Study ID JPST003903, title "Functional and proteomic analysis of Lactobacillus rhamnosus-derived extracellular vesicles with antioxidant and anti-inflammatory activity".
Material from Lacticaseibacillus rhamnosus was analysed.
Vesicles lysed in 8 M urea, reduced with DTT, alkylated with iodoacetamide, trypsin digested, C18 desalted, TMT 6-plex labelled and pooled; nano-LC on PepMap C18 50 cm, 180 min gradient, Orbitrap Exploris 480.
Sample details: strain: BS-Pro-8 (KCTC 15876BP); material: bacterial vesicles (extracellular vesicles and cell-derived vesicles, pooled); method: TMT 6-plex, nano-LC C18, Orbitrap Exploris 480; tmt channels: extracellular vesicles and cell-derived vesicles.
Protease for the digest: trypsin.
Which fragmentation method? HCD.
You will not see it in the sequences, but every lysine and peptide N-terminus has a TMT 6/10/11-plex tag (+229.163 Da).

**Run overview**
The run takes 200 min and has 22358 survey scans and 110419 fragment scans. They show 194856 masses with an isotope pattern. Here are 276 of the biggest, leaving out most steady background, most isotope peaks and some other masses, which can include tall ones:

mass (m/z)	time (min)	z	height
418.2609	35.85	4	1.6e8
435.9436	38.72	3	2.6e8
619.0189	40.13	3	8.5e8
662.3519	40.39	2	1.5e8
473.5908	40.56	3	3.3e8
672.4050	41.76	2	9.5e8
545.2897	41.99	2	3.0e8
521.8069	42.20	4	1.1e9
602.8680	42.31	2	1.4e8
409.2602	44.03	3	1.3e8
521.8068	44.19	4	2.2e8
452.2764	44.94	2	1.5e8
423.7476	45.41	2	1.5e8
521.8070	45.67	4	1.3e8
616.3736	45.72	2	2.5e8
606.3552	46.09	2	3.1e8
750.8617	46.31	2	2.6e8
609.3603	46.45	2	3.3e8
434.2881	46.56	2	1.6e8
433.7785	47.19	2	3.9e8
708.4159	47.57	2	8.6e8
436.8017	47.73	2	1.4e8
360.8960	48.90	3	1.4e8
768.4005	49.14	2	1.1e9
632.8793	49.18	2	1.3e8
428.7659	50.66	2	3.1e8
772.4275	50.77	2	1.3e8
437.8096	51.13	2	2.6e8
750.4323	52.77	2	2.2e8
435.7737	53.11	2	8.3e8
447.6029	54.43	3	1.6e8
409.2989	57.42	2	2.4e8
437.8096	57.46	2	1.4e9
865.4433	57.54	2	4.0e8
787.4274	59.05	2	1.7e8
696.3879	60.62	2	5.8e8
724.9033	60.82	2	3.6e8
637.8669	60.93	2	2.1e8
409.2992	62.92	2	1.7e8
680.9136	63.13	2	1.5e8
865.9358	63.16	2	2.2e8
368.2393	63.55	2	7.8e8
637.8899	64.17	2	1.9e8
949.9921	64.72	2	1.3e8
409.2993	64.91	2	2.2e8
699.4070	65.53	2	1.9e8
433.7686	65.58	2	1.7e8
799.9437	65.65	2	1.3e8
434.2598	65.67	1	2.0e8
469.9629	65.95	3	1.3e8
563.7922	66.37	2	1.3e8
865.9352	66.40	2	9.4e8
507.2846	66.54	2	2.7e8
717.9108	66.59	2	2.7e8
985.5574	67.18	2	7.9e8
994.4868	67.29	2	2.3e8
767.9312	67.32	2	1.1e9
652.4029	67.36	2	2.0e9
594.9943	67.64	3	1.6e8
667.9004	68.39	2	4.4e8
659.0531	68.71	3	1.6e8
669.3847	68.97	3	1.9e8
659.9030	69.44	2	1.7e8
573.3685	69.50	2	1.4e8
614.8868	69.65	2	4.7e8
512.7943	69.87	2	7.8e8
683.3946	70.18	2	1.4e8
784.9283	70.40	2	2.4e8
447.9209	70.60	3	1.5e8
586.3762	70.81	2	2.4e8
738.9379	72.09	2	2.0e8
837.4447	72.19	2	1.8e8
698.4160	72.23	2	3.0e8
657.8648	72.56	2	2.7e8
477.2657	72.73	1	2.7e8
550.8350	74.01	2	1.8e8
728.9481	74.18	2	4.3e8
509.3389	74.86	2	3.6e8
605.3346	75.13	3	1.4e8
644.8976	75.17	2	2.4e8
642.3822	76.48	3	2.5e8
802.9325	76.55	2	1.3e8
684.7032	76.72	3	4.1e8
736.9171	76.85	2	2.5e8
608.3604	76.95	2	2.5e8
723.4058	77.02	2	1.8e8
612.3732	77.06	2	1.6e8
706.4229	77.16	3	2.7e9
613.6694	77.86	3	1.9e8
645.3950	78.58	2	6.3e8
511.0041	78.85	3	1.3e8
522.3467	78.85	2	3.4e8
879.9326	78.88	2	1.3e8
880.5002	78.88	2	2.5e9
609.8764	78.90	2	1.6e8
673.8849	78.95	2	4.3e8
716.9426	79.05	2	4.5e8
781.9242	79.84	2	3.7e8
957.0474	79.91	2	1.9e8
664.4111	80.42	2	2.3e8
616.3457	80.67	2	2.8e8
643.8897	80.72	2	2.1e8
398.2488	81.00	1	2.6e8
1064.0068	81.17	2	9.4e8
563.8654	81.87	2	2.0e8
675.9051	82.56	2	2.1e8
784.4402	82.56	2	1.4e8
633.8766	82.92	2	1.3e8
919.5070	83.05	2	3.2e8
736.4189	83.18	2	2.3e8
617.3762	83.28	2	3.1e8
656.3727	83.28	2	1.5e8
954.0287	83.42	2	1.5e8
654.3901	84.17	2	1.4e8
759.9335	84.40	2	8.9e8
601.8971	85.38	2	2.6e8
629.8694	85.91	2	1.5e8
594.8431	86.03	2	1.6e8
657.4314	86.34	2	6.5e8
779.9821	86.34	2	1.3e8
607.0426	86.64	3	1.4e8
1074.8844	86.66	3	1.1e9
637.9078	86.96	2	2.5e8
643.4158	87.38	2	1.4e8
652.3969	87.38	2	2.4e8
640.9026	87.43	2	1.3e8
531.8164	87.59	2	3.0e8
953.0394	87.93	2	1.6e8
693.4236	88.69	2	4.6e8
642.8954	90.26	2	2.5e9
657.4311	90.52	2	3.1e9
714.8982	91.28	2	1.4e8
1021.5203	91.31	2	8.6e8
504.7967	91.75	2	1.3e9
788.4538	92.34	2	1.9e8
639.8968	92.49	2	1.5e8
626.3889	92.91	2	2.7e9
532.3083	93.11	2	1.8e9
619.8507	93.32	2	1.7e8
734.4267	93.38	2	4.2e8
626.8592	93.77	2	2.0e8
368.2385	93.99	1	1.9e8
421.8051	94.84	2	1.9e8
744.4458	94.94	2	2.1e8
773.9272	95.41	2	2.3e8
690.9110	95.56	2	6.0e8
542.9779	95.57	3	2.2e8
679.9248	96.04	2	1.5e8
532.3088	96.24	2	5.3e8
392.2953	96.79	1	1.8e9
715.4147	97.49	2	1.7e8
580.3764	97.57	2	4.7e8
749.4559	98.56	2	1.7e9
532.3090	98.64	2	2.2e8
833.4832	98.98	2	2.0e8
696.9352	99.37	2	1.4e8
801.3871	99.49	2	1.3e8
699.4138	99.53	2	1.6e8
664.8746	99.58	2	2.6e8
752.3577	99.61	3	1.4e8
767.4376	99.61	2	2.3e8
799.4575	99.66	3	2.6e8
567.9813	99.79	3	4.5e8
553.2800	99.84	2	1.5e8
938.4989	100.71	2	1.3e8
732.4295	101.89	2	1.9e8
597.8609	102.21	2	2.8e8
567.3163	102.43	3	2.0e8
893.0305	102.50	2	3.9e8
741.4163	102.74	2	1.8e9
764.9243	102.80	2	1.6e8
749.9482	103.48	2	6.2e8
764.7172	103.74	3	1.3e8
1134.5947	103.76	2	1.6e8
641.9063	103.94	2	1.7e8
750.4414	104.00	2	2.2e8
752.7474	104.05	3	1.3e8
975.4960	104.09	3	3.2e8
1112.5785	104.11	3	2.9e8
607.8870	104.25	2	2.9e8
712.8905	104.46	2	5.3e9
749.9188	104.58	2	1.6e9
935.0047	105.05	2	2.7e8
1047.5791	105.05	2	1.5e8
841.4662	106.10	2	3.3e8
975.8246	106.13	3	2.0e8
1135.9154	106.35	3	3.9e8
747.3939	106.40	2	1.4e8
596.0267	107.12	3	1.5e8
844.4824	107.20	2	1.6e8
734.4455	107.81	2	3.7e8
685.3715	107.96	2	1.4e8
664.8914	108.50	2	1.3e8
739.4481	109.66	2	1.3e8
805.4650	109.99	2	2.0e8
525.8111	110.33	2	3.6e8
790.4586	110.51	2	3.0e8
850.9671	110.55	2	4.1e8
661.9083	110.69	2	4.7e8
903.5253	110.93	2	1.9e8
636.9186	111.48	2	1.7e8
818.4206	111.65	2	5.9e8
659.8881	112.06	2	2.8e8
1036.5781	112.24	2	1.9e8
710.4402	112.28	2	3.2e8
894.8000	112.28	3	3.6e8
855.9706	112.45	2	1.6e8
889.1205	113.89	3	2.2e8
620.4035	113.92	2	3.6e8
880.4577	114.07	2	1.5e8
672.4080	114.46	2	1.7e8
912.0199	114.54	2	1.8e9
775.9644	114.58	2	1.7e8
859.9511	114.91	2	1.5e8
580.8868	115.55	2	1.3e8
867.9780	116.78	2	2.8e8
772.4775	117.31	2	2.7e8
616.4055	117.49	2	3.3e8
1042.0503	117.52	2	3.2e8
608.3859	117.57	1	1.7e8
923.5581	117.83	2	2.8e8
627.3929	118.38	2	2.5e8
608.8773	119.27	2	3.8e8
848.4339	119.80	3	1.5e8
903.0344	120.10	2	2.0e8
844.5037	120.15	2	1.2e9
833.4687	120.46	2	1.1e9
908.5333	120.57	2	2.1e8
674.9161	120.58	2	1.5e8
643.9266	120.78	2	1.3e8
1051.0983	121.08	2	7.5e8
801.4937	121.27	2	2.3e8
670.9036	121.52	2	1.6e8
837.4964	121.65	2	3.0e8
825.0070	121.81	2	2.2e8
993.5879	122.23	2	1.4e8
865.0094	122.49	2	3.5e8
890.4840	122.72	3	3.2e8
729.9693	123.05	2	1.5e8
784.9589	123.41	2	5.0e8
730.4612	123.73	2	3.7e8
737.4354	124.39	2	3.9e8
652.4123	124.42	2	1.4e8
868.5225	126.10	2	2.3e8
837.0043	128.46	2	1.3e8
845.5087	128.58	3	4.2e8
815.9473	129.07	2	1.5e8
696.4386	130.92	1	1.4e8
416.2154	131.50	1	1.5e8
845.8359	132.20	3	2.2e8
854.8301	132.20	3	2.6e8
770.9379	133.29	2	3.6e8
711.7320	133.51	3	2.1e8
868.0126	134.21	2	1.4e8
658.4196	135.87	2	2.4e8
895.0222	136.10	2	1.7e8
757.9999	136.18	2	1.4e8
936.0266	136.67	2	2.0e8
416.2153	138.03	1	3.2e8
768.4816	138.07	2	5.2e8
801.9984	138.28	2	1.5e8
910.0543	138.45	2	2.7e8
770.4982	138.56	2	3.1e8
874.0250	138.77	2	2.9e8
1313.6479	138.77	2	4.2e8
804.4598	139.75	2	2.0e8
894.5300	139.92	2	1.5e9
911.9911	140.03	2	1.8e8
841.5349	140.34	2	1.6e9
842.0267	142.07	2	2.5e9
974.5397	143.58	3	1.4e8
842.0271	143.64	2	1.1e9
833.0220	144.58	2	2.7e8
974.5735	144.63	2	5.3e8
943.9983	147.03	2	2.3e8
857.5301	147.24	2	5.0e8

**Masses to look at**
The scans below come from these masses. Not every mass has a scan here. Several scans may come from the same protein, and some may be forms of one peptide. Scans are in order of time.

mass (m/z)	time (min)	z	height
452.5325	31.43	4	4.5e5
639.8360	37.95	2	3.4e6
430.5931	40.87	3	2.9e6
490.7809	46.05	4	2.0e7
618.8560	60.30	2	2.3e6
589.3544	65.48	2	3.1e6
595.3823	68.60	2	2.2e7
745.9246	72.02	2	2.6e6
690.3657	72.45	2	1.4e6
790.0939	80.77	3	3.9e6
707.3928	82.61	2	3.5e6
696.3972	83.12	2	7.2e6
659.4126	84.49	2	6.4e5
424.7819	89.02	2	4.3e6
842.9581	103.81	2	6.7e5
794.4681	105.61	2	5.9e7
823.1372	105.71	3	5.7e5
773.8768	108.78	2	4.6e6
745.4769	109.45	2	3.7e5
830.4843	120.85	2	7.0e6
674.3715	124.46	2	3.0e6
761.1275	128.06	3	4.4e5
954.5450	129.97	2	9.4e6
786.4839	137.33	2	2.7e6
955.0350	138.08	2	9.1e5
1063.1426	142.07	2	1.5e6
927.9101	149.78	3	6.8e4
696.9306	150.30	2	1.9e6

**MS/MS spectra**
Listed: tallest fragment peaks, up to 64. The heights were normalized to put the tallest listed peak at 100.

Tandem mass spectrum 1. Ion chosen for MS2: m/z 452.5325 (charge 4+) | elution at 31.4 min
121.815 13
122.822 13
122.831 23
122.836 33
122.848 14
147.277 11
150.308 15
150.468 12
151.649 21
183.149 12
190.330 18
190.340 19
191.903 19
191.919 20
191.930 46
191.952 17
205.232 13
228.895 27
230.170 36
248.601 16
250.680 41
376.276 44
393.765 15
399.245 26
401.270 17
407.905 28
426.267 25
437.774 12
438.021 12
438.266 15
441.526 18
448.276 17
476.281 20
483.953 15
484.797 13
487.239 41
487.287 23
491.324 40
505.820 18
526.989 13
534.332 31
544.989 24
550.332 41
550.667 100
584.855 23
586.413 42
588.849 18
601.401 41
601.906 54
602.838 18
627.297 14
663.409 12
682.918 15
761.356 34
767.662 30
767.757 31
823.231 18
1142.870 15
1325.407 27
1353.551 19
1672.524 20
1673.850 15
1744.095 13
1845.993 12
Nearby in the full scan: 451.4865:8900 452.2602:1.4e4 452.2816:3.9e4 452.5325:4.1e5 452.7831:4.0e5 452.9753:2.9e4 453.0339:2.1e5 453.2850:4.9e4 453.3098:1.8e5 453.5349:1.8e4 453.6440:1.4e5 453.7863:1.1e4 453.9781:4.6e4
Peaks accounted for: 376.28: y1 +K; 586.41: y3 +PL; 505.82: y7++; 534.33: y8++ +G; 584.86: y9++ +T; 682.92: y11++ +PV; 399.25: b6++; 476.28: b8++ +PG; 407.91: b10+++ +NR; 426.27: b2-NH3; 602.84: b10-NH3++; 448.28: parent-NH3++++; 230.17: whole tag
Top hit: GRPVTGPGNRPLK - confident, 99%
Source protein: DNA-directed RNA polymerase subunit beta' (rpoC, A0A508ZAW6)

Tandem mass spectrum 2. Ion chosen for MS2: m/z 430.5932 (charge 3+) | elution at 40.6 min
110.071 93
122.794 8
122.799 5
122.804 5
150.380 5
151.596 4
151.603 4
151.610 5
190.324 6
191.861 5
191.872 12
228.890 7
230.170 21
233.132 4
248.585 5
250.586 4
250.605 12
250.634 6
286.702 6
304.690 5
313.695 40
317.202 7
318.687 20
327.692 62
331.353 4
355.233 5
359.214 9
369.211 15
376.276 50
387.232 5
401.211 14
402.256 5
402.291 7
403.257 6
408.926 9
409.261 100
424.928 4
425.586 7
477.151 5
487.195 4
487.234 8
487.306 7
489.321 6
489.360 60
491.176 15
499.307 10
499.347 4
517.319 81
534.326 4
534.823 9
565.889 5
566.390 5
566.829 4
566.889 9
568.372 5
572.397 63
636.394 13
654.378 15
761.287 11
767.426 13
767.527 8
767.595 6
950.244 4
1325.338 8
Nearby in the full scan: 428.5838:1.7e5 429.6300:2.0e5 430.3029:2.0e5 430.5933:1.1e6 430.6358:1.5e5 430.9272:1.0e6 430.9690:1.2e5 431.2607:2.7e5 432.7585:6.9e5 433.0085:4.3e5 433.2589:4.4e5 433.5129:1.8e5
Peaks accounted for: 376.28: y1 +K; 489.36: y2 +L; 636.39: y3 +M[+15.9949]; 387.23: y4++ +H; 317.20: b1 +S; 517.32: b3 +LS; 654.38: b4 +H; 327.69: b4++; 401.21: b5++ +M[+15.9949]; 572.40: y3-CH4SO; 355.23: y4-CH4SO++; 499.31: b3-H2O; 318.69: b4-H2O++; 402.29: a2; 489.32: a3; 409.26: parent-CH4SO+++; 110.07: imm H; 230.17: whole tag
Top hit: SLSHM[+15.9949]LK - confident, 98%
Source protein: DNA-directed RNA polymerase subunit beta' (rpoC, A0A508ZAW6)

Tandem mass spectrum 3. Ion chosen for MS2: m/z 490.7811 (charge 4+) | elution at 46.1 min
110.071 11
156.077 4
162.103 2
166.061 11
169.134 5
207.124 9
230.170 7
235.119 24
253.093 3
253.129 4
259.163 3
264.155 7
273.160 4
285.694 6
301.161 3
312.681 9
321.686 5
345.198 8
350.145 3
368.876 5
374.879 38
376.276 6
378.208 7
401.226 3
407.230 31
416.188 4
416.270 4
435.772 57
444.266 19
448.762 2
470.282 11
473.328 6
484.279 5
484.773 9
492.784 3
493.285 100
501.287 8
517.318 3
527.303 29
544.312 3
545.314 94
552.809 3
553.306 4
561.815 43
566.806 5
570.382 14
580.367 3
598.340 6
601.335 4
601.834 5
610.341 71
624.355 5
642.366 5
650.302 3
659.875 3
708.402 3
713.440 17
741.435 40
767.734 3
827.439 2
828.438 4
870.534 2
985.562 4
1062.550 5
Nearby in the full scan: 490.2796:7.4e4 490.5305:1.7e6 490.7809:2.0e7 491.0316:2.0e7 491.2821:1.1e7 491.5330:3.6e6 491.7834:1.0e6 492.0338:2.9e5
Peaks accounted for: 376.28: y1 +K; 473.33: y2 +P; 570.38: y3 +P; 285.69: y3++; 870.53: y6 +GSR; 435.77: y6++; 985.56: y7 +N[+0.9840]; 493.29: y7++; 561.82: y8++ +H; 374.88: y8+++; 610.34: y9++ +P; 407.23: y9+++; 659.88: y10++ +V; 708.40: y11++ +P; 345.20: b1 +D; 444.27: b2 +V; 545.31: b3 +T; 642.37: b4 +P; 741.44: b5 +V; 484.28: y7-H2O++; 484.77: y7-NH3++; 552.81: y8-H2O++; 553.31: y8-NH3++; 601.34: y9-H2O++; 527.30: b3-H2O; 624.36: b4-H2O; 416.27: a2; 517.32: a3; 713.44: a5; 207.12: internal PH-CO; 235.12: internal PH; 253.09: internal HN[+0.9840]; 301.16: internal GSR; 350.15: internal PHN[+0.9840]; 416.19: internal N[+0.9840]GSR; 650.30: internal PHN[+0.9840]GSR; 110.07: imm H; 230.17: whole tag; 601.83: y9-H2O++ isotope
Top hit: DVTPVPHN[+0.9840]GSRPPK - confident, 99%
Source protein: Small ribosomal subunit protein uS11 (rpsK, J7MB05)

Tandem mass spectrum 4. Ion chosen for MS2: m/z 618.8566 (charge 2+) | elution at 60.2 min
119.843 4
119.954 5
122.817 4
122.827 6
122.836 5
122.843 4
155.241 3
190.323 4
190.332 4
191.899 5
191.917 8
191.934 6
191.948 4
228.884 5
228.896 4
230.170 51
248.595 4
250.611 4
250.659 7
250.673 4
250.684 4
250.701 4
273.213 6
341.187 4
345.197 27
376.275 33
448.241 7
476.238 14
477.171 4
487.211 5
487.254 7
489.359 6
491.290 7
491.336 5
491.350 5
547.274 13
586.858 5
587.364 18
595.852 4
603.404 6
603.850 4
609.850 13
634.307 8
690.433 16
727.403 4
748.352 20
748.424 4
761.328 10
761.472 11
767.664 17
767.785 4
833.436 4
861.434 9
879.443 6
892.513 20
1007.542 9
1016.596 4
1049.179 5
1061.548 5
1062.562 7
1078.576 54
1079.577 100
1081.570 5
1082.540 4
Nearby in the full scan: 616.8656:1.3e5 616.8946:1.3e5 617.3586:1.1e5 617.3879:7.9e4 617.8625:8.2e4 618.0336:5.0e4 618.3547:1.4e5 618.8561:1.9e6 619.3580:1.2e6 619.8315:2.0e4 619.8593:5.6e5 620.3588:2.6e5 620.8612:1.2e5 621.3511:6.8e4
Peaks accounted for: 376.28: y1 +K; 489.36: y2 +I; 603.40: y3 +N; 690.43: y4 +S; 761.47: y5 +A; 892.51: y6 +M; 345.20: b1 +D; 476.24: b2 +M; 547.27: b3 +A; 634.31: b4 +S; 748.35: b5 +N; 861.43: b6 +I; 448.24: a2; 833.44: a6; 609.85: parent-H2O++; 230.17: whole tag
Top hit: DMASNIK - confident, 99%
Source protein: DNA-directed RNA polymerase subunit beta' (rpoC, A0A508ZAW6)

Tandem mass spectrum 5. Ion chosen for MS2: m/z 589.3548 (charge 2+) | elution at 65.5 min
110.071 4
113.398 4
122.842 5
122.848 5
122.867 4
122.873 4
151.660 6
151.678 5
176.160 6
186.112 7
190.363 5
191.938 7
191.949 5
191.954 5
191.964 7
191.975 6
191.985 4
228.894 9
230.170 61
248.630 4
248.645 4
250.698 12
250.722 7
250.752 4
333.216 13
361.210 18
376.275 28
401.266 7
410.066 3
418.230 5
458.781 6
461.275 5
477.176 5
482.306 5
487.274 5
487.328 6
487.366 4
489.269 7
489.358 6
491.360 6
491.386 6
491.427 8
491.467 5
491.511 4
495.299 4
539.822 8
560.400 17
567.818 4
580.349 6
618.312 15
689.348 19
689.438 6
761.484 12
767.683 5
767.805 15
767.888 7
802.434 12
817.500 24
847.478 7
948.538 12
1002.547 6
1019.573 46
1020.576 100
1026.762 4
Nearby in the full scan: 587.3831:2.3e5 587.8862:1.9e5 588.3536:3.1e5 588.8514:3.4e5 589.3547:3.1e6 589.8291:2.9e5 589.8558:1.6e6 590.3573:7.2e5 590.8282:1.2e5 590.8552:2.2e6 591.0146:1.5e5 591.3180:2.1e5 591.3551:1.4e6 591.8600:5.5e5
Peaks accounted for: 376.28: y1 +K; 489.36: y2 +I; 560.40: y3 +A; 689.44: y4 +E; 817.50: y6 +GA; 361.21: b1 +M; 418.23: b2 +G; 489.27: b3 +A; 618.31: b4 +E; 689.35: b5 +A; 802.43: b6 +I; 333.22: a1; 461.28: a3; 580.35: parent-H2O++; 230.17: whole tag
Top hit: MGAEAIK - confident, 99%
Source protein: DNA-directed RNA polymerase subunit beta' (rpoC, A0A508ZAW6)

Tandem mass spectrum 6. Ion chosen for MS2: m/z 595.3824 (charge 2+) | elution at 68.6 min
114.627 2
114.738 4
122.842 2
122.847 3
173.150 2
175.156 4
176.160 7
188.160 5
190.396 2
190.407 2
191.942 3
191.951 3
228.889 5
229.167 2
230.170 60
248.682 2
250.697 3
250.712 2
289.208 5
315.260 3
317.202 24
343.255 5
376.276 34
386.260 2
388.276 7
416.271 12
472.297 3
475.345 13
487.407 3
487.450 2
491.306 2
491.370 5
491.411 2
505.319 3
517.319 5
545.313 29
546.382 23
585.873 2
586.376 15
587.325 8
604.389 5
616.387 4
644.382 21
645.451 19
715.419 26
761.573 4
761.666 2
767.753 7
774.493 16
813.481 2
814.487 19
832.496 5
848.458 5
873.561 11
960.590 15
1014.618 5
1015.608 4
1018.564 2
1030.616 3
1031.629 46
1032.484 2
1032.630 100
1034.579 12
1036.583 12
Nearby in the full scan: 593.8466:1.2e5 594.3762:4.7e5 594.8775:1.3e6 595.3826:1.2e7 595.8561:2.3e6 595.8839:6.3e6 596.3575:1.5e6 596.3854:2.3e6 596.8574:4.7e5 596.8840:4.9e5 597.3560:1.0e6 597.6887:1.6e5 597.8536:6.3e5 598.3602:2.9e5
Peaks accounted for: 376.28: y1 +K; 475.35: y2 +V; 546.38: y3 +A; 645.45: y4 +V; 774.49: y5 +E; 873.56: y6 +V; 317.20: b1 +S; 416.27: b2 +V; 545.31: b3 +E; 644.38: b4 +V; 715.42: b5 +A; 814.49: b6 +V; 289.21: a1; 388.28: a2; 517.32: a3; 616.39: a4; 586.38: parent-H2O++; 230.17: whole tag
Top hit: SVEVAVK - confident, 99%
Source protein: Small ribosomal subunit protein uS11 (rpsK, J7MB05)

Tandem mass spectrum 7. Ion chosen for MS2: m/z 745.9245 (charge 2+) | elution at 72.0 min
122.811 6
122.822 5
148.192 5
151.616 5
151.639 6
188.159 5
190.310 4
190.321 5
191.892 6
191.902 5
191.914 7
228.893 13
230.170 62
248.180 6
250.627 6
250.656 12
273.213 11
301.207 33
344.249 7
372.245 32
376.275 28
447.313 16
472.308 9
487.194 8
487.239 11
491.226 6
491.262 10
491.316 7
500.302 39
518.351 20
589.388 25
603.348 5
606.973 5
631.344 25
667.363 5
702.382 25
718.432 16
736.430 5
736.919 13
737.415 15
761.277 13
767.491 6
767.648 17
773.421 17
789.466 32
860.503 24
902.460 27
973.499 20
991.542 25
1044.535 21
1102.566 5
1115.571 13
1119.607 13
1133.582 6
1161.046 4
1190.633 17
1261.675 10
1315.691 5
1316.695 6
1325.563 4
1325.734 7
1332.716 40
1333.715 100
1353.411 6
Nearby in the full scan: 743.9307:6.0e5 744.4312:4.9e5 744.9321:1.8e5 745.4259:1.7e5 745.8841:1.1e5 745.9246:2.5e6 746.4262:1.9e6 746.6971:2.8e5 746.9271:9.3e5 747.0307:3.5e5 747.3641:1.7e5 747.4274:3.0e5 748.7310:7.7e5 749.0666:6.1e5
Peaks accounted for: 376.28: y1 +K; 447.31: y2 +A; 518.35: y3 +A; 589.39: y4 +A; 718.43: y5 +E; 789.47: y6 +A; 860.50: y7 +A; 991.54: y8 +M; 1119.61: y9 +Q; 1190.63: y10 +A; 301.21: b1 +A; 372.25: b2 +A; 500.30: b3 +Q; 631.34: b4 +M; 702.38: b5 +A; 773.42: b6 +A; 902.46: b7 +E; 973.50: b8 +A; 1044.54: b9 +A; 1115.57: b10 +A; 1102.57: y9-NH3; 273.21: a1; 344.25: a2; 472.31: a3; 603.35: a4; 736.92: parent-H2O++; 737.42: parent-NH3++; 230.17: whole tag
Top hit: AAQMAAEAAAK - confident, 99%
Source protein: Small ribosomal subunit protein uS11 (rpsK, J7MB05)

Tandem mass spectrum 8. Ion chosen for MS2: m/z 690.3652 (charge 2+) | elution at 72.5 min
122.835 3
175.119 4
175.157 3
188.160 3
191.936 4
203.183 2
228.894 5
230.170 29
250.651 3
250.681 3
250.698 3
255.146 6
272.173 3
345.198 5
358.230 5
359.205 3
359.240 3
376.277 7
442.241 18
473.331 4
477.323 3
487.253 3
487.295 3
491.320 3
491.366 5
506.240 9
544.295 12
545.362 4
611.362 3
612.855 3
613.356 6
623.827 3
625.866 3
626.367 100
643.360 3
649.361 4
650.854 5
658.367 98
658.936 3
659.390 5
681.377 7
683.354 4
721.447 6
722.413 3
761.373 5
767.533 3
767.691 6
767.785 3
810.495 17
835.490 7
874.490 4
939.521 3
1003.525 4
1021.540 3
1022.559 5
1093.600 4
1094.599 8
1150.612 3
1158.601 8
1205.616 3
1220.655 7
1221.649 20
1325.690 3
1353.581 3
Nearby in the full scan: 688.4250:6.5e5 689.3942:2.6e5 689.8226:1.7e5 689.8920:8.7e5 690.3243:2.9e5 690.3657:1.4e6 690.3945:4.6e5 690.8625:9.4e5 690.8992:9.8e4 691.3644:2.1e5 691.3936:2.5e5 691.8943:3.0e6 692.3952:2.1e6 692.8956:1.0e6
Peaks accounted for: 175.12: y1 +R; 272.17: y2 +P; 359.21: y3 +S; 506.24: y4 +M[+15.9949]; 1003.53: y9; 874.49: b6; 1021.54: b7 +M[+15.9949]; 1205.62: b9 +SP; 255.15: y2-NH3; 442.24: y4-CH4SO; 810.50: b6-CH4SO; 658.37: parent-CH4SO++; 230.17: whole tag
Top hit: M[+15.9949]GLVLDM[+15.9949]SPR - fairly confident, 90%
Source protein: DNA-directed RNA polymerase subunit beta' (rpoC, A0A508ZAW6)

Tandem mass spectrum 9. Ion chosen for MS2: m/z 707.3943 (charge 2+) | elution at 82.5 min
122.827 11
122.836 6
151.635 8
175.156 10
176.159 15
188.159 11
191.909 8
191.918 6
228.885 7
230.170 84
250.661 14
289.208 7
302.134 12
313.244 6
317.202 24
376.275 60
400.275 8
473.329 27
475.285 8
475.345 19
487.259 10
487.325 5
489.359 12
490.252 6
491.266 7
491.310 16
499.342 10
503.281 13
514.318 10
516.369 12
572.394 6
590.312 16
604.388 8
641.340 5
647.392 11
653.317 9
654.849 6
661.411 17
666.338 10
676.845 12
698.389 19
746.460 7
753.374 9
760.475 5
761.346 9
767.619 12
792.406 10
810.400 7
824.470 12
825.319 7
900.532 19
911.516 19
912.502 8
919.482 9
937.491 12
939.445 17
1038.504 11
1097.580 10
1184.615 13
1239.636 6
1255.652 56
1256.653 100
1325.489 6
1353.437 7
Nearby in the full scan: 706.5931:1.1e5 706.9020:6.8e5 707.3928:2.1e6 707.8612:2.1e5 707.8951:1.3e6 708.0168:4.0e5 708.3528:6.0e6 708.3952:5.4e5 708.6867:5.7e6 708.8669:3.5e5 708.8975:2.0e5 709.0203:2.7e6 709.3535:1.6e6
Peaks accounted for: 376.28: y1 +K; 475.35: y2 +V; 604.39: y3 +E; 661.41: y4 +G; 824.47: y5 +Y; 911.52: y6 +S; 1097.58: y7 +W; 317.20: b1 +S; 503.28: b2 +W; 590.31: b3 +S; 753.37: b4 +Y; 810.40: b5 +G; 939.45: b6 +E; 1038.50: b7 +V; 289.21: a1; 475.29: a2; 698.39: parent-H2O++; 230.17: whole tag
Top hit: SWSYGEVK - confident, 99%
Source protein: DNA-directed RNA polymerase subunit beta' (rpoC, A0A508ZAW6)

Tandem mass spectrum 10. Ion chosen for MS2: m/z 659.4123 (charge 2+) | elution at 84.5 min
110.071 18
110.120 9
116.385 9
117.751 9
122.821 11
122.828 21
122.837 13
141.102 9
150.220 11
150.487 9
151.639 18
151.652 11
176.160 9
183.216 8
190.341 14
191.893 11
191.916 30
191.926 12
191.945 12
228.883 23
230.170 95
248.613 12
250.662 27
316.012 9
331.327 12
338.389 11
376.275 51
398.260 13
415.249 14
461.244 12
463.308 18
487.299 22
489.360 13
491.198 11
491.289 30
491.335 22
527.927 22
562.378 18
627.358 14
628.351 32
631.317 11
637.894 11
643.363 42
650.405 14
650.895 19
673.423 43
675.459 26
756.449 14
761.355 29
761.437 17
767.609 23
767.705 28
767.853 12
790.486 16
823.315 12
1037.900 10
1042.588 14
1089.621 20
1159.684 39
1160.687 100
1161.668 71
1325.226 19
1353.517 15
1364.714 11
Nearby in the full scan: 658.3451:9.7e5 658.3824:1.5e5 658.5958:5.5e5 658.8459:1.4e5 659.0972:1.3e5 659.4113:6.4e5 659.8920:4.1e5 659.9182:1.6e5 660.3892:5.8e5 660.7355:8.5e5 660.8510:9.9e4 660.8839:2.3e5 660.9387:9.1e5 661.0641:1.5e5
Peaks accounted for: 376.28: y1 +K; 463.31: y2 +S; 562.38: y3 +V; 675.46: y4 +I; 790.49: y5 +D; 415.25: b2 +GQ; 643.36: b4 +LD; 756.45: b5 +I; 650.41: parent-H2O++; 650.90: parent-NH3++; 230.17: whole tag
Top hit: GQLDIVSK - confident, 99%
Source protein: D-ribose ABC transporter substrate-binding protein (CYJ91_11410, A0AAP8LVD9)

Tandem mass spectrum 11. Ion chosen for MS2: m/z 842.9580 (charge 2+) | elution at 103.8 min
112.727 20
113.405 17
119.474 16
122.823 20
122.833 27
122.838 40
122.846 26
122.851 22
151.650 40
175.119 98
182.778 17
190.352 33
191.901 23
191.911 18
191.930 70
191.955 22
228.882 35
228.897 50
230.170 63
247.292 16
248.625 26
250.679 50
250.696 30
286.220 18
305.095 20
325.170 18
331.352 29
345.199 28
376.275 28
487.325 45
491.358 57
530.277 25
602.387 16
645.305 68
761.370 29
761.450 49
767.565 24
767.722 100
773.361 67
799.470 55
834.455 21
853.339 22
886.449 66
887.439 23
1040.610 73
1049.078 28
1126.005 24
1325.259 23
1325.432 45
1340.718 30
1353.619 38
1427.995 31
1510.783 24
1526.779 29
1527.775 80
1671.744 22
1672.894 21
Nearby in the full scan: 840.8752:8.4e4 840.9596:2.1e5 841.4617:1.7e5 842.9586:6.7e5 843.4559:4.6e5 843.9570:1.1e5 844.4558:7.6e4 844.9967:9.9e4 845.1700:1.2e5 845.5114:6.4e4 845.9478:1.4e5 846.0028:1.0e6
Peaks accounted for: 175.12: y1 +R; 799.47: y7; 1040.61: y10 +AGI; 1340.72: y13 +AND; 345.20: b1 +D; 530.28: b3 +AN; 645.31: b4 +D; 773.36: b6 +AG; 886.45: b7 +I; 1510.78: b13; 230.17: whole tag
Top hit: DANDAGIPVITVDR - fairly confident, 90%
Source protein: D-ribose ABC transporter substrate-binding protein (CYJ91_11410, A0AAP8LVD9)

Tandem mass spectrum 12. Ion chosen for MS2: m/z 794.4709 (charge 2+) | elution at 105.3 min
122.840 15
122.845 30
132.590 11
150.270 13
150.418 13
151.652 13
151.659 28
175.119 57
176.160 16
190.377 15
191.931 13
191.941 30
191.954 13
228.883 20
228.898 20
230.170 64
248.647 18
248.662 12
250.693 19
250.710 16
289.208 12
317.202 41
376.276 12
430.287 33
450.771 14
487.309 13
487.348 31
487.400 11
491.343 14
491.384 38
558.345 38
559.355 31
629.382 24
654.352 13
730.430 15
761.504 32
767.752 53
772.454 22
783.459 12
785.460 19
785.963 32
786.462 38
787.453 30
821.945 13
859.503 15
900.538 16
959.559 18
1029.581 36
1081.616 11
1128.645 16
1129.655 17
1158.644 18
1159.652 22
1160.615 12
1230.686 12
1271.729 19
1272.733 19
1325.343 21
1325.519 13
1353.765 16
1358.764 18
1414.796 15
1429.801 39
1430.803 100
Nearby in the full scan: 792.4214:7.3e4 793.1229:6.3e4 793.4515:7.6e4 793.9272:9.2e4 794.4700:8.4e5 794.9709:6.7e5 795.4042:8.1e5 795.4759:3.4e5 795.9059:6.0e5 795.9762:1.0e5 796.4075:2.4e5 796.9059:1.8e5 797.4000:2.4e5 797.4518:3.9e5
Peaks accounted for: 175.12: y1 +R; 559.36: y5; 959.56: y9; 1158.64: y11 +QA; 1271.73: y12 +L; 317.20: b1 +S; 430.29: b2 +L; 558.35: b3 +Q; 629.38: b4 +A; 730.43: b5 +T; 787.45: b6 +G; 900.54: b7 +L; 1029.58: b8 +E; 1128.65: b9 +V; 289.21: a1; 785.46: parent-H2O++; 785.96: parent-NH3++; 230.17: whole tag; 786.46: parent-NH3++ isotope; 1129.66: b9 isotope; 1159.65: y11 isotope; 1272.73: y12 isotope
Top hit: SLQATGLEVTAIR - confident, 99%
Source protein: Small ribosomal subunit protein uS11 (rpsK, J7MB05)

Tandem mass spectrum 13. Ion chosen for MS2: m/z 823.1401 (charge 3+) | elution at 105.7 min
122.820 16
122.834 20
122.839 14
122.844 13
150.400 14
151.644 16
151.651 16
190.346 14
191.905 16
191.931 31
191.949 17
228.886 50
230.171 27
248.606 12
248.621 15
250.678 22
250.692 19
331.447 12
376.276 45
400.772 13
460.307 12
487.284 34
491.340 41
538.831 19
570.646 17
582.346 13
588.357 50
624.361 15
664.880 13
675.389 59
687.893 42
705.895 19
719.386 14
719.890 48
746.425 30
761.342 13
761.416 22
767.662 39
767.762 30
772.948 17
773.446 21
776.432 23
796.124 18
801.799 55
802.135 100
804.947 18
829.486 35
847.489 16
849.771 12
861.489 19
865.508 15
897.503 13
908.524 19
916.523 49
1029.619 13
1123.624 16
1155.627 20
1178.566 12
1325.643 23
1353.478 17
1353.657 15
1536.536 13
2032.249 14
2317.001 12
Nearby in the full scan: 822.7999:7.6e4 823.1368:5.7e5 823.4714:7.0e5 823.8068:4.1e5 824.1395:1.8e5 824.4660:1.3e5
Peaks accounted for: 376.28: y1 +K; 588.36: y3 +PD; 675.39: y4 +S; 746.43: y5 +A; 916.52: y7 +GL; 1029.62: y8 +I; 400.77: b3++ +VNK; 538.83: b5++ +FE; 582.35: b6++ +S; 719.89: b8++ +M[+15.9949]Q; 776.43: b9++ +I; 804.95: b10++ +G; 861.49: b11++ +L; 801.80: parent-CH4SO+++; 230.17: whole tag; 802.14: parent-CH4SO+++ isotope
Top hit: VNKFESM[+15.9949]QIGLASPDK - fairly confident, 90%
Source protein: DNA-directed RNA polymerase subunit beta' (rpoC, A0A508ZAW6)

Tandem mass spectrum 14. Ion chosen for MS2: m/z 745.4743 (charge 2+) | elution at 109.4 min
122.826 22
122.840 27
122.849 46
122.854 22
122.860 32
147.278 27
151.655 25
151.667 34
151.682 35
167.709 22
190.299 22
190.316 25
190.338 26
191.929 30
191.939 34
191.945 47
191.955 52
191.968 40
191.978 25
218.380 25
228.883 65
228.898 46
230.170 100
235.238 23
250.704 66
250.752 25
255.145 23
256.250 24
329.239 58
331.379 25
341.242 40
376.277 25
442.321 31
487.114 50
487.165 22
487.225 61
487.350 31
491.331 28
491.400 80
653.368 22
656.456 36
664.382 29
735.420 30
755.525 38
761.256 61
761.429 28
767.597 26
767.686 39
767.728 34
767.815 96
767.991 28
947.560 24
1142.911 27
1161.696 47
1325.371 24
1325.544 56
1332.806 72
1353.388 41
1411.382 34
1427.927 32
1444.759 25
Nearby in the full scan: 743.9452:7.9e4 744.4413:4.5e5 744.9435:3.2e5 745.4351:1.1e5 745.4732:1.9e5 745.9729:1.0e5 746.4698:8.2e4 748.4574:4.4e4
Peaks accounted for: 376.28: y1 +K; 664.38: y4 +SNS; 735.42: y5 +A; 947.56: y7 +LV; 1161.70: y9 +LT; 329.24: b1 +V; 442.32: b2 +L; 656.46: b4 +TL; 755.53: b5 +V; 230.17: whole tag
Top hit: VLTLVASNSK - fairly confident, 90%
Source protein: D-ribose ABC transporter substrate-binding protein (CYJ91_11410, A0AAP8LVD9)

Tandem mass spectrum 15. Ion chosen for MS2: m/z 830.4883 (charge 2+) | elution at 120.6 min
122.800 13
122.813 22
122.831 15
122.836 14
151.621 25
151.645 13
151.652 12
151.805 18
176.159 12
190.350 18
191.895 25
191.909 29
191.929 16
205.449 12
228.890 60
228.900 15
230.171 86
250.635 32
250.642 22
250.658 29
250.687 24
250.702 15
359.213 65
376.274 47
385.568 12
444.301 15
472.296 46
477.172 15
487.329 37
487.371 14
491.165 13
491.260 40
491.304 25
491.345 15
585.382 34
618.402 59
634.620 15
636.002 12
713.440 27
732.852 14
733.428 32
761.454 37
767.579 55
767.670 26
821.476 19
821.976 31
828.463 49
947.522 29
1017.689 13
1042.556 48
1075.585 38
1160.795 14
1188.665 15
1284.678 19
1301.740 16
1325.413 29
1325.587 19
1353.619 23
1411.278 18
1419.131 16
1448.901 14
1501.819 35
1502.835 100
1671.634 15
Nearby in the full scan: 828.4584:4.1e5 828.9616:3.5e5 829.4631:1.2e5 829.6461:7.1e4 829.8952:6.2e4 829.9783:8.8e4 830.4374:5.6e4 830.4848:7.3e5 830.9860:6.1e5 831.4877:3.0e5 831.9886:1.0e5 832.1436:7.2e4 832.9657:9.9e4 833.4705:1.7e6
Peaks accounted for: 376.27: y1 +K; 618.40: y3 +LE; 733.43: y4 +D; 947.52: y6 +DV; 1075.59: y7 +Q; 1188.67: y8 +L; 1301.74: y9 +L; 359.21: b1 +E; 472.30: b2 +L; 585.38: b3 +L; 713.44: b4 +Q; 828.46: b5 +D; 1042.56: b7 +VD; 1284.68: b9 +LE; 444.30: a2; 821.48: parent-H2O++; 821.98: parent-NH3++; 230.17: whole tag
Top hit: ELLQDVDLEK - confident, 99%
Source protein: DNA-directed RNA polymerase subunit beta' (rpoC, A0A508ZAW6)

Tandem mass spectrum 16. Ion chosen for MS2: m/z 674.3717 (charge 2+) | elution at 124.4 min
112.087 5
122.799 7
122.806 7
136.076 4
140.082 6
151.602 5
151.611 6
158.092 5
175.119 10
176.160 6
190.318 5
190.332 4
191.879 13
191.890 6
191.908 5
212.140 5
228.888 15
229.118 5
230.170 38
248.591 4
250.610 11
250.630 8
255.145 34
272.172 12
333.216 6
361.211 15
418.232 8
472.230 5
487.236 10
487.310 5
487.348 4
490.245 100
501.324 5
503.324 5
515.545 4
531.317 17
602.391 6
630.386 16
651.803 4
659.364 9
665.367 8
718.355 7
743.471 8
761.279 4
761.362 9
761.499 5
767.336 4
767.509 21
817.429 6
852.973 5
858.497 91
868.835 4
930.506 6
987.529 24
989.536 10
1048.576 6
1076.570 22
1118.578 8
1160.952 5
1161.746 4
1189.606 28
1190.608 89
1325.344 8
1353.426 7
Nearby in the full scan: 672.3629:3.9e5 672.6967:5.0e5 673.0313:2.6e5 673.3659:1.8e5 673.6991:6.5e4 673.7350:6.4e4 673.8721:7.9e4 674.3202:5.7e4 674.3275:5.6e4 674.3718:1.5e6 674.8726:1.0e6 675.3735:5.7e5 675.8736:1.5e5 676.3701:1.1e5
Against scan 8, the neutral mass is about 31.99 Da lighter. The peaks in common include scan 8's y1 and y2. Shifted by that mass: that scan's b7 to 989.54.
Peaks accounted for: 175.12: y1 +R; 272.17: y2 +P; 490.25: y4 +MS; 718.36: y6 +LD; 817.43: y7 +V; 930.51: y8 +L; 987.53: y9 +G; 361.21: b1 +M; 418.23: b2 +G; 531.32: b3 +L; 630.39: b4 +V; 743.47: b5 +L; 858.50: b6 +D; 989.54: b7 +M; 1076.57: b8 +S; 158.09: y1-NH3; 255.15: y2-NH3; 472.23: y4-H2O; 333.22: a1; 503.32: a3; 602.39: a4; 1048.58: a8; 665.37: parent-H2O++; 229.12: internal LD; 112.09: imm R-NH3; 230.17: whole tag
Top hit: MGLVLDMSPR - confident, 99%
Source protein: DNA-directed RNA polymerase subunit beta' (rpoC, A0A508ZAW6)

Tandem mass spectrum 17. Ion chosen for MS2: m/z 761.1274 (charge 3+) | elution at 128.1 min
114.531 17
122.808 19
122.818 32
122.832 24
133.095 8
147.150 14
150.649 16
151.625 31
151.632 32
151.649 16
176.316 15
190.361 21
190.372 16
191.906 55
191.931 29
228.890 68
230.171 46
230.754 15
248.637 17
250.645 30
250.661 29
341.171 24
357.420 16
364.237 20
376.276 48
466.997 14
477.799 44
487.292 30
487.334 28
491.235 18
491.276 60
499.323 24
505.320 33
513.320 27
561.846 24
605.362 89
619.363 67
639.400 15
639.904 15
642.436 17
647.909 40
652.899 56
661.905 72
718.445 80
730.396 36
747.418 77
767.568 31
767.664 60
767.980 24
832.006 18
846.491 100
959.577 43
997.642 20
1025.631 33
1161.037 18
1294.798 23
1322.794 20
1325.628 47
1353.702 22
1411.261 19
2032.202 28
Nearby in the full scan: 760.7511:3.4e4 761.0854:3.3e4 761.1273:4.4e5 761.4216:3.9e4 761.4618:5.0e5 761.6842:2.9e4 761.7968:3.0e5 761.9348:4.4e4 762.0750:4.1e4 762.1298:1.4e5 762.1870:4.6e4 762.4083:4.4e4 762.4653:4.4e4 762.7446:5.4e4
Peaks accounted for: 376.28: y1 +K; 505.32: y2 +E; 619.36: y3 +N; 747.42: y4 +Q; 846.49: y5 +V; 959.58: y6 +I; 364.24: b4++; 477.80: b6++ +LN; 1025.63: b7 +A; 513.32: b7++; 561.85: b8++ +P; 605.36: b9++ +S; 1322.79: b10 +I; 661.91: b10++; 718.45: b11++ +I; 767.98: b12++ +V; 832.01: b13++ +Q; 730.40: y4-NH3; 652.90: b10-H2O++; 997.64: a7; 1294.80: a10; 230.17: whole tag
Top hit: RLLDLNAPSIIVQNEK - confident, 99%
Source protein: DNA-directed RNA polymerase subunit beta' (rpoC, A0A508ZAW6)

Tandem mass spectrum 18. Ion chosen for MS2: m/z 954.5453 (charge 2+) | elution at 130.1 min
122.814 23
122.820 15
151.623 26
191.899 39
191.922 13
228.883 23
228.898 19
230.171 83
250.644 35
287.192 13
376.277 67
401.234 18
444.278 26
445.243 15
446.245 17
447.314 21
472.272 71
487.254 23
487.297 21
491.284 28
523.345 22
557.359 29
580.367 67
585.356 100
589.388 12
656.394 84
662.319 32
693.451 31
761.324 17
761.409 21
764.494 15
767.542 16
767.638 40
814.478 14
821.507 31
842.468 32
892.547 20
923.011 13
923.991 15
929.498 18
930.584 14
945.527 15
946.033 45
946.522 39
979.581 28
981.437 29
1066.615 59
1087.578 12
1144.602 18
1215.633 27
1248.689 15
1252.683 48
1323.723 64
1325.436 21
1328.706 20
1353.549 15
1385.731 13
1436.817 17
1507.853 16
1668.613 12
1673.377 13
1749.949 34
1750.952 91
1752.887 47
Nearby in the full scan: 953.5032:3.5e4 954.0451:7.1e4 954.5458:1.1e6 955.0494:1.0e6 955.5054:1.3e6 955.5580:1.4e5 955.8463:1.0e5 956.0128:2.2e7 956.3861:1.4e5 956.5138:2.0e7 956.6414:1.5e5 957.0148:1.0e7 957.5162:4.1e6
Peaks accounted for: 376.28: y1 +K; 523.35: y2 +F; 580.37: y3 +G; 693.45: y4 +L; 764.49: y5 +A; 821.51: y6 +G; 892.55: y7 +A; 979.58: y8 +S; 1066.62: y9 +S; 1252.68: y10 +W; 1323.72: y11 +A; 1436.82: y12 +I; 1507.85: y13 +A; 287.19: b1 +G; 401.23: b2 +N; 472.27: b3 +A; 585.36: b4 +I; 656.39: b5 +A; 842.47: b6 +W; 929.50: b7 +S; 1087.58: b9 +SA; 1144.60: b10 +G; 1215.63: b11 +A; 1328.71: b12 +L; 1385.73: b13 +G; 444.28: a3; 557.36: a4; 814.48: a6; 945.53: parent-H2O++; 946.03: parent-NH3++; 230.17: whole tag
Top hit: GNAIAWSSAGALGFK - confident, 99%
Source protein: Small ribosomal subunit protein uS11 (rpsK, J7MB05)

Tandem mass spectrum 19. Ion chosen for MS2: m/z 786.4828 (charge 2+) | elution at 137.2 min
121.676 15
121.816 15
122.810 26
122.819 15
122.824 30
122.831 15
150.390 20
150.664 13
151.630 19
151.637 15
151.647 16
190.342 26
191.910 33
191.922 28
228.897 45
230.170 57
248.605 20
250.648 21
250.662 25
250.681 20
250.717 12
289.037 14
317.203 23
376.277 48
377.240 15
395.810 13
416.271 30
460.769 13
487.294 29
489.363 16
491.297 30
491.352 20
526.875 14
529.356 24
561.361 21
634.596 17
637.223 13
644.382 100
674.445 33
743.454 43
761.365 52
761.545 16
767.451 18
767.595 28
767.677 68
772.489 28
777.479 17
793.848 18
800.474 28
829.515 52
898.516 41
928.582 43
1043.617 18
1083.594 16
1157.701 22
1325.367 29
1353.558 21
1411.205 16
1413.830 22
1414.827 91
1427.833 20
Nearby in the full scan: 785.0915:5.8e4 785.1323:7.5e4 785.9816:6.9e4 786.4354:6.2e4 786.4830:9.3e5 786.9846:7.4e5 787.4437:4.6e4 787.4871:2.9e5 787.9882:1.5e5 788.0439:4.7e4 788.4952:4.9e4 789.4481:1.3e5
Peaks accounted for: 376.28: y1 +K; 489.36: y2 +L; 772.49: y4 +PW; 829.52: y5 +G; 928.58: y6 +V; 1043.62: y7 +D; 317.20: b1 +S; 416.27: b2 +V; 529.36: b3 +I; 644.38: b4 +D; 743.45: b5 +V; 800.47: b6 +G; 777.48: parent-H2O++; 230.17: whole tag
Top hit: SVIDVGPWLK - confident, 99%
Source protein: DNA-directed RNA polymerase subunit beta' (rpoC, A0A508ZAW6)

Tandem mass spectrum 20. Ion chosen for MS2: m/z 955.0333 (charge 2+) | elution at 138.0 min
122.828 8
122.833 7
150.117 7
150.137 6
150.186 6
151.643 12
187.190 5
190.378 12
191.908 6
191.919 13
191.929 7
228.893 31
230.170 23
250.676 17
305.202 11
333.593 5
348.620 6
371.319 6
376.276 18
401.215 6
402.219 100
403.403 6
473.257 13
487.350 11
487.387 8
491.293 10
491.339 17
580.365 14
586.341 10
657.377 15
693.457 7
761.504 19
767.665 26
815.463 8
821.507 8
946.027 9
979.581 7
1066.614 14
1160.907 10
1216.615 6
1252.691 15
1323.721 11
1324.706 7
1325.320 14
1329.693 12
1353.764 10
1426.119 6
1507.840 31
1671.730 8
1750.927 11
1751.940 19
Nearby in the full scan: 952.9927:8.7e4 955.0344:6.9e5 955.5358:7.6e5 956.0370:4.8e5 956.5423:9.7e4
Compared with scan 18, the neutral mass is about 0.98 Da heavier. Shared peaks include that scan's y3, y4, y6, y8, y9, y10, y11 and y13. Moved by the same mass: scan 18's b2 to 402.22, b3 to 473.26, b4 to 586.34, b5 to 657.38, b11 to 1216.62.
Peaks accounted for: 376.28: y1 +K; 580.37: y3 +GF; 693.46: y4 +L; 821.51: y6 +GA; 979.58: y8 +SA; 1066.61: y9 +S; 1252.69: y10 +W; 1323.72: y11 +A; 1507.84: y13 +AI; 402.22: b2 +GN[+0.9840]; 473.26: b3 +A; 586.34: b4 +I; 657.38: b5 +A; 1216.62: b11; 1329.69: b12 +L; 946.03: parent-H2O++; 230.17: whole tag
Top hit: GN[+0.9840]AIAWSSAGALGFK - confident, 98%
Source protein: Small ribosomal subunit protein uS11 (rpsK, J7MB05)

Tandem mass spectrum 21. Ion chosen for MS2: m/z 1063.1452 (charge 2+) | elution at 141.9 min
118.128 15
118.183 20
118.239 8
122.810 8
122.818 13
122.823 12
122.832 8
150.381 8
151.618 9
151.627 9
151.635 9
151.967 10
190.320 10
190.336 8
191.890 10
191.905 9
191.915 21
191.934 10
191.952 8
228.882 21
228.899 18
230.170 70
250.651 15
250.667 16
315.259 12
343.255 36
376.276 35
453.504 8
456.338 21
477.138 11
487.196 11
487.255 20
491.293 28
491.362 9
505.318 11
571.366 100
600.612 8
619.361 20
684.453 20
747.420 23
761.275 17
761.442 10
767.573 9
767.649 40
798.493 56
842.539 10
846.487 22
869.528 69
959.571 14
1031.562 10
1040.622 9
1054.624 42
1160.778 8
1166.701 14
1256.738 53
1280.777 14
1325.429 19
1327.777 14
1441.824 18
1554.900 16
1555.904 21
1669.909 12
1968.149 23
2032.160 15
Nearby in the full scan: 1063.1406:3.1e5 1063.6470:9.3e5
Compared with scan 17, the neutral mass is about 156.08 Da lighter. Shared peaks include scan 17's y1, y2, y3, y4, y5 and y6. Shifted by that mass: scan 17's b7 to 869.53 (b6 here), b10 to 1166.70 (b9 here).
Peaks accounted for: 376.28: y1 +K; 505.32: y2 +E; 619.36: y3 +N; 747.42: y4 +Q; 846.49: y5 +V; 959.57: y6 +I; 1256.74: y9 +PSI; 1327.78: y10 +A; 1441.82: y11 +N; 1554.90: y12 +L; 343.26: b1 +L; 456.34: b2 +L; 571.37: b3 +D; 684.45: b4 +L; 798.49: b5 +N; 869.53: b6 +A; 1166.70: b9 +PSI; 315.26: a1; 1054.62: parent-NH3++; 230.17: whole tag; 1555.90: y12 isotope
Top hit: LLDLNAPSIIVQNEK - fairly confident, 90%
Source protein: DNA-directed RNA polymerase subunit beta' (rpoC, A0A508ZAW6)

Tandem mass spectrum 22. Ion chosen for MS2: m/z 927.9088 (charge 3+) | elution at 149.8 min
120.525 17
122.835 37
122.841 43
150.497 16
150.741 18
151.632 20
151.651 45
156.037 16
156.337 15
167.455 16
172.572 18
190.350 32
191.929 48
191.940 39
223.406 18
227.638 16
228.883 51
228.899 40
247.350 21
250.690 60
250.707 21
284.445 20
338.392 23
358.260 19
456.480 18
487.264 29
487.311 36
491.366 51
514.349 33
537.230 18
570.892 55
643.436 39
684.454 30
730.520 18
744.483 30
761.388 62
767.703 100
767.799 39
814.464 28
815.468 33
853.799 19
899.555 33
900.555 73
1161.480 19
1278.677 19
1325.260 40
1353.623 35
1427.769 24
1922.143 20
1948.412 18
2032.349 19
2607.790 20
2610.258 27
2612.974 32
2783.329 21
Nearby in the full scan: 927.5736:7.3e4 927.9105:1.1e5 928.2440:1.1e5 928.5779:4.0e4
Peaks accounted for: 643.44: y4; 744.48: y5 +T; 514.35: b5++; 570.89: b6++ +I; 684.45: b8++ +IN
Top hit: KVDILIINPVDSSAITPAVK via the M+1 peak - leaning, 75%
Source protein: D-ribose ABC transporter substrate-binding protein (CYJ91_11410, A0AAP8LVD9), if the peptide is right

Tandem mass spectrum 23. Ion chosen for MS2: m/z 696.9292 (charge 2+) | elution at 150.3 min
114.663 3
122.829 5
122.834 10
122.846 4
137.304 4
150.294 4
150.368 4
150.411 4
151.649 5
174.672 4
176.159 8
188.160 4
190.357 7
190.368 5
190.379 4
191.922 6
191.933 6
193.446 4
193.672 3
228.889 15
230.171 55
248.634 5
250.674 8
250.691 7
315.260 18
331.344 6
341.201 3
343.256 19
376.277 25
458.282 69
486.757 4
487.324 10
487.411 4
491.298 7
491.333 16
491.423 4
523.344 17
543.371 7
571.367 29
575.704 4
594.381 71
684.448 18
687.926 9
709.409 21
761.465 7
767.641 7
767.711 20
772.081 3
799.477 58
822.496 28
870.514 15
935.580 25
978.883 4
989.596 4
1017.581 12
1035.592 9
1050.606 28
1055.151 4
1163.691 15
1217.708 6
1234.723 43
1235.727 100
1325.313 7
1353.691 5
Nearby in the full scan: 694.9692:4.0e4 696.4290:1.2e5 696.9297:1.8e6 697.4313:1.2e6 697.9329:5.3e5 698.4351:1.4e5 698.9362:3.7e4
Peaks accounted for: 376.28: y1 +K; 523.34: y2 +F; 594.38: y3 +A; 709.41: y4 +D; 822.50: y5 +L; 935.58: y6 +I; 1050.61: y7 +D; 343.26: b1 +L; 458.28: b2 +D; 571.37: b3 +I; 684.45: b4 +L; 799.48: b5 +D; 870.51: b6 +A; 1017.58: b7 +F; 315.26: a1; 543.37: a3; 687.93: parent-H2O++; 230.17: whole tag
Top hit: LDILDAFK - confident, 99%
Source protein: DNA-directed RNA polymerase subunit beta' (rpoC, A0A508ZAW6)

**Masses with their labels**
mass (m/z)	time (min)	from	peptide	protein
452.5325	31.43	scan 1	GRPVTGPGNRPLK	rpoC
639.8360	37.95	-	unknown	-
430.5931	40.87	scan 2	SLSHM[+15.9949]LK	rpoC
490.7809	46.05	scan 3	DVTPVPHN[+0.9840]GSRPPK	rpsK
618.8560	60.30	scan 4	DMASNIK	rpoC
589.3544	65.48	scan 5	MGAEAIK	rpoC
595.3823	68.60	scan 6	SVEVAVK	rpsK
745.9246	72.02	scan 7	AAQMAAEAAAK	rpsK
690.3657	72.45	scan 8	M[+15.9949]GLVLDM[+15.9949]SPR	rpoC
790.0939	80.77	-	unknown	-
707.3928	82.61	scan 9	SWSYGEVK	rpoC
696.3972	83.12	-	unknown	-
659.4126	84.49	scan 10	GQLDIVSK	D-ribose ABC transporter substrate-binding protein (A0AAP8LVD9)
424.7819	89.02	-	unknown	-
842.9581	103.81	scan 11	DANDAGIPVITVDR	D-ribose ABC transporter substrate-binding protein (A0AAP8LVD9)
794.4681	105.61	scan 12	SLQATGLEVTAIR	rpsK
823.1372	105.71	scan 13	VNKFESM[+15.9949]QIGLASPDK	rpoC
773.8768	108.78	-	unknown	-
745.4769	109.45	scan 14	VLTLVASNSK	D-ribose ABC transporter substrate-binding protein (A0AAP8LVD9)
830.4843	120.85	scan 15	ELLQDVDLEK	rpoC
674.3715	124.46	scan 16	MGLVLDMSPR	rpoC
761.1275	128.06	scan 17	RLLDLNAPSIIVQNEK	rpoC
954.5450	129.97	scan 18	GNAIAWSSAGALGFK	rpsK
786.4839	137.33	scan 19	SVIDVGPWLK	rpoC
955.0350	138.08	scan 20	GN[+0.9840]AIAWSSAGALGFK	rpsK
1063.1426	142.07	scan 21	LLDLNAPSIIVQNEK	rpoC
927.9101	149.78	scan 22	KVDILIINPVDSSAITPAVK via the M+1 peak (uncertain)	D-ribose ABC transporter substrate-binding protein (A0AAP8LVD9), if the peptide is right
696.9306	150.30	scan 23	LDILDAFK	rpoC

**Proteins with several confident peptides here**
- Scans 1, 2, 4, 5, 8, 9, 13, 15, 16, 17, 19, 21 and 23: 12 peptides of DNA-directed RNA polymerase subunit beta' (rpoC, A0A508ZAW6). These scans cover residues 4-19, 22-29, 114-123, 170-186, 210-217, 270-285, 302-321, 342-351 and 378-384 of its 1220 residues.
- Scans 3, 6, 7, 12, 18 and 20: 5 peptides of Small ribosomal subunit protein uS11 (rpsK, J7MB05). These scans cover residues 39-53, 62-72, 81-87 and 99-125 of its 129 residues.
- Scans 10, 11 and 14: 3 peptides of D-ribose ABC transporter substrate-binding protein (CYJ91_11410, A0AAP8LVD9). These scans cover residues 123-136, 143-152 and 197-204 of its 319 residues. Scan 22 may belong here too.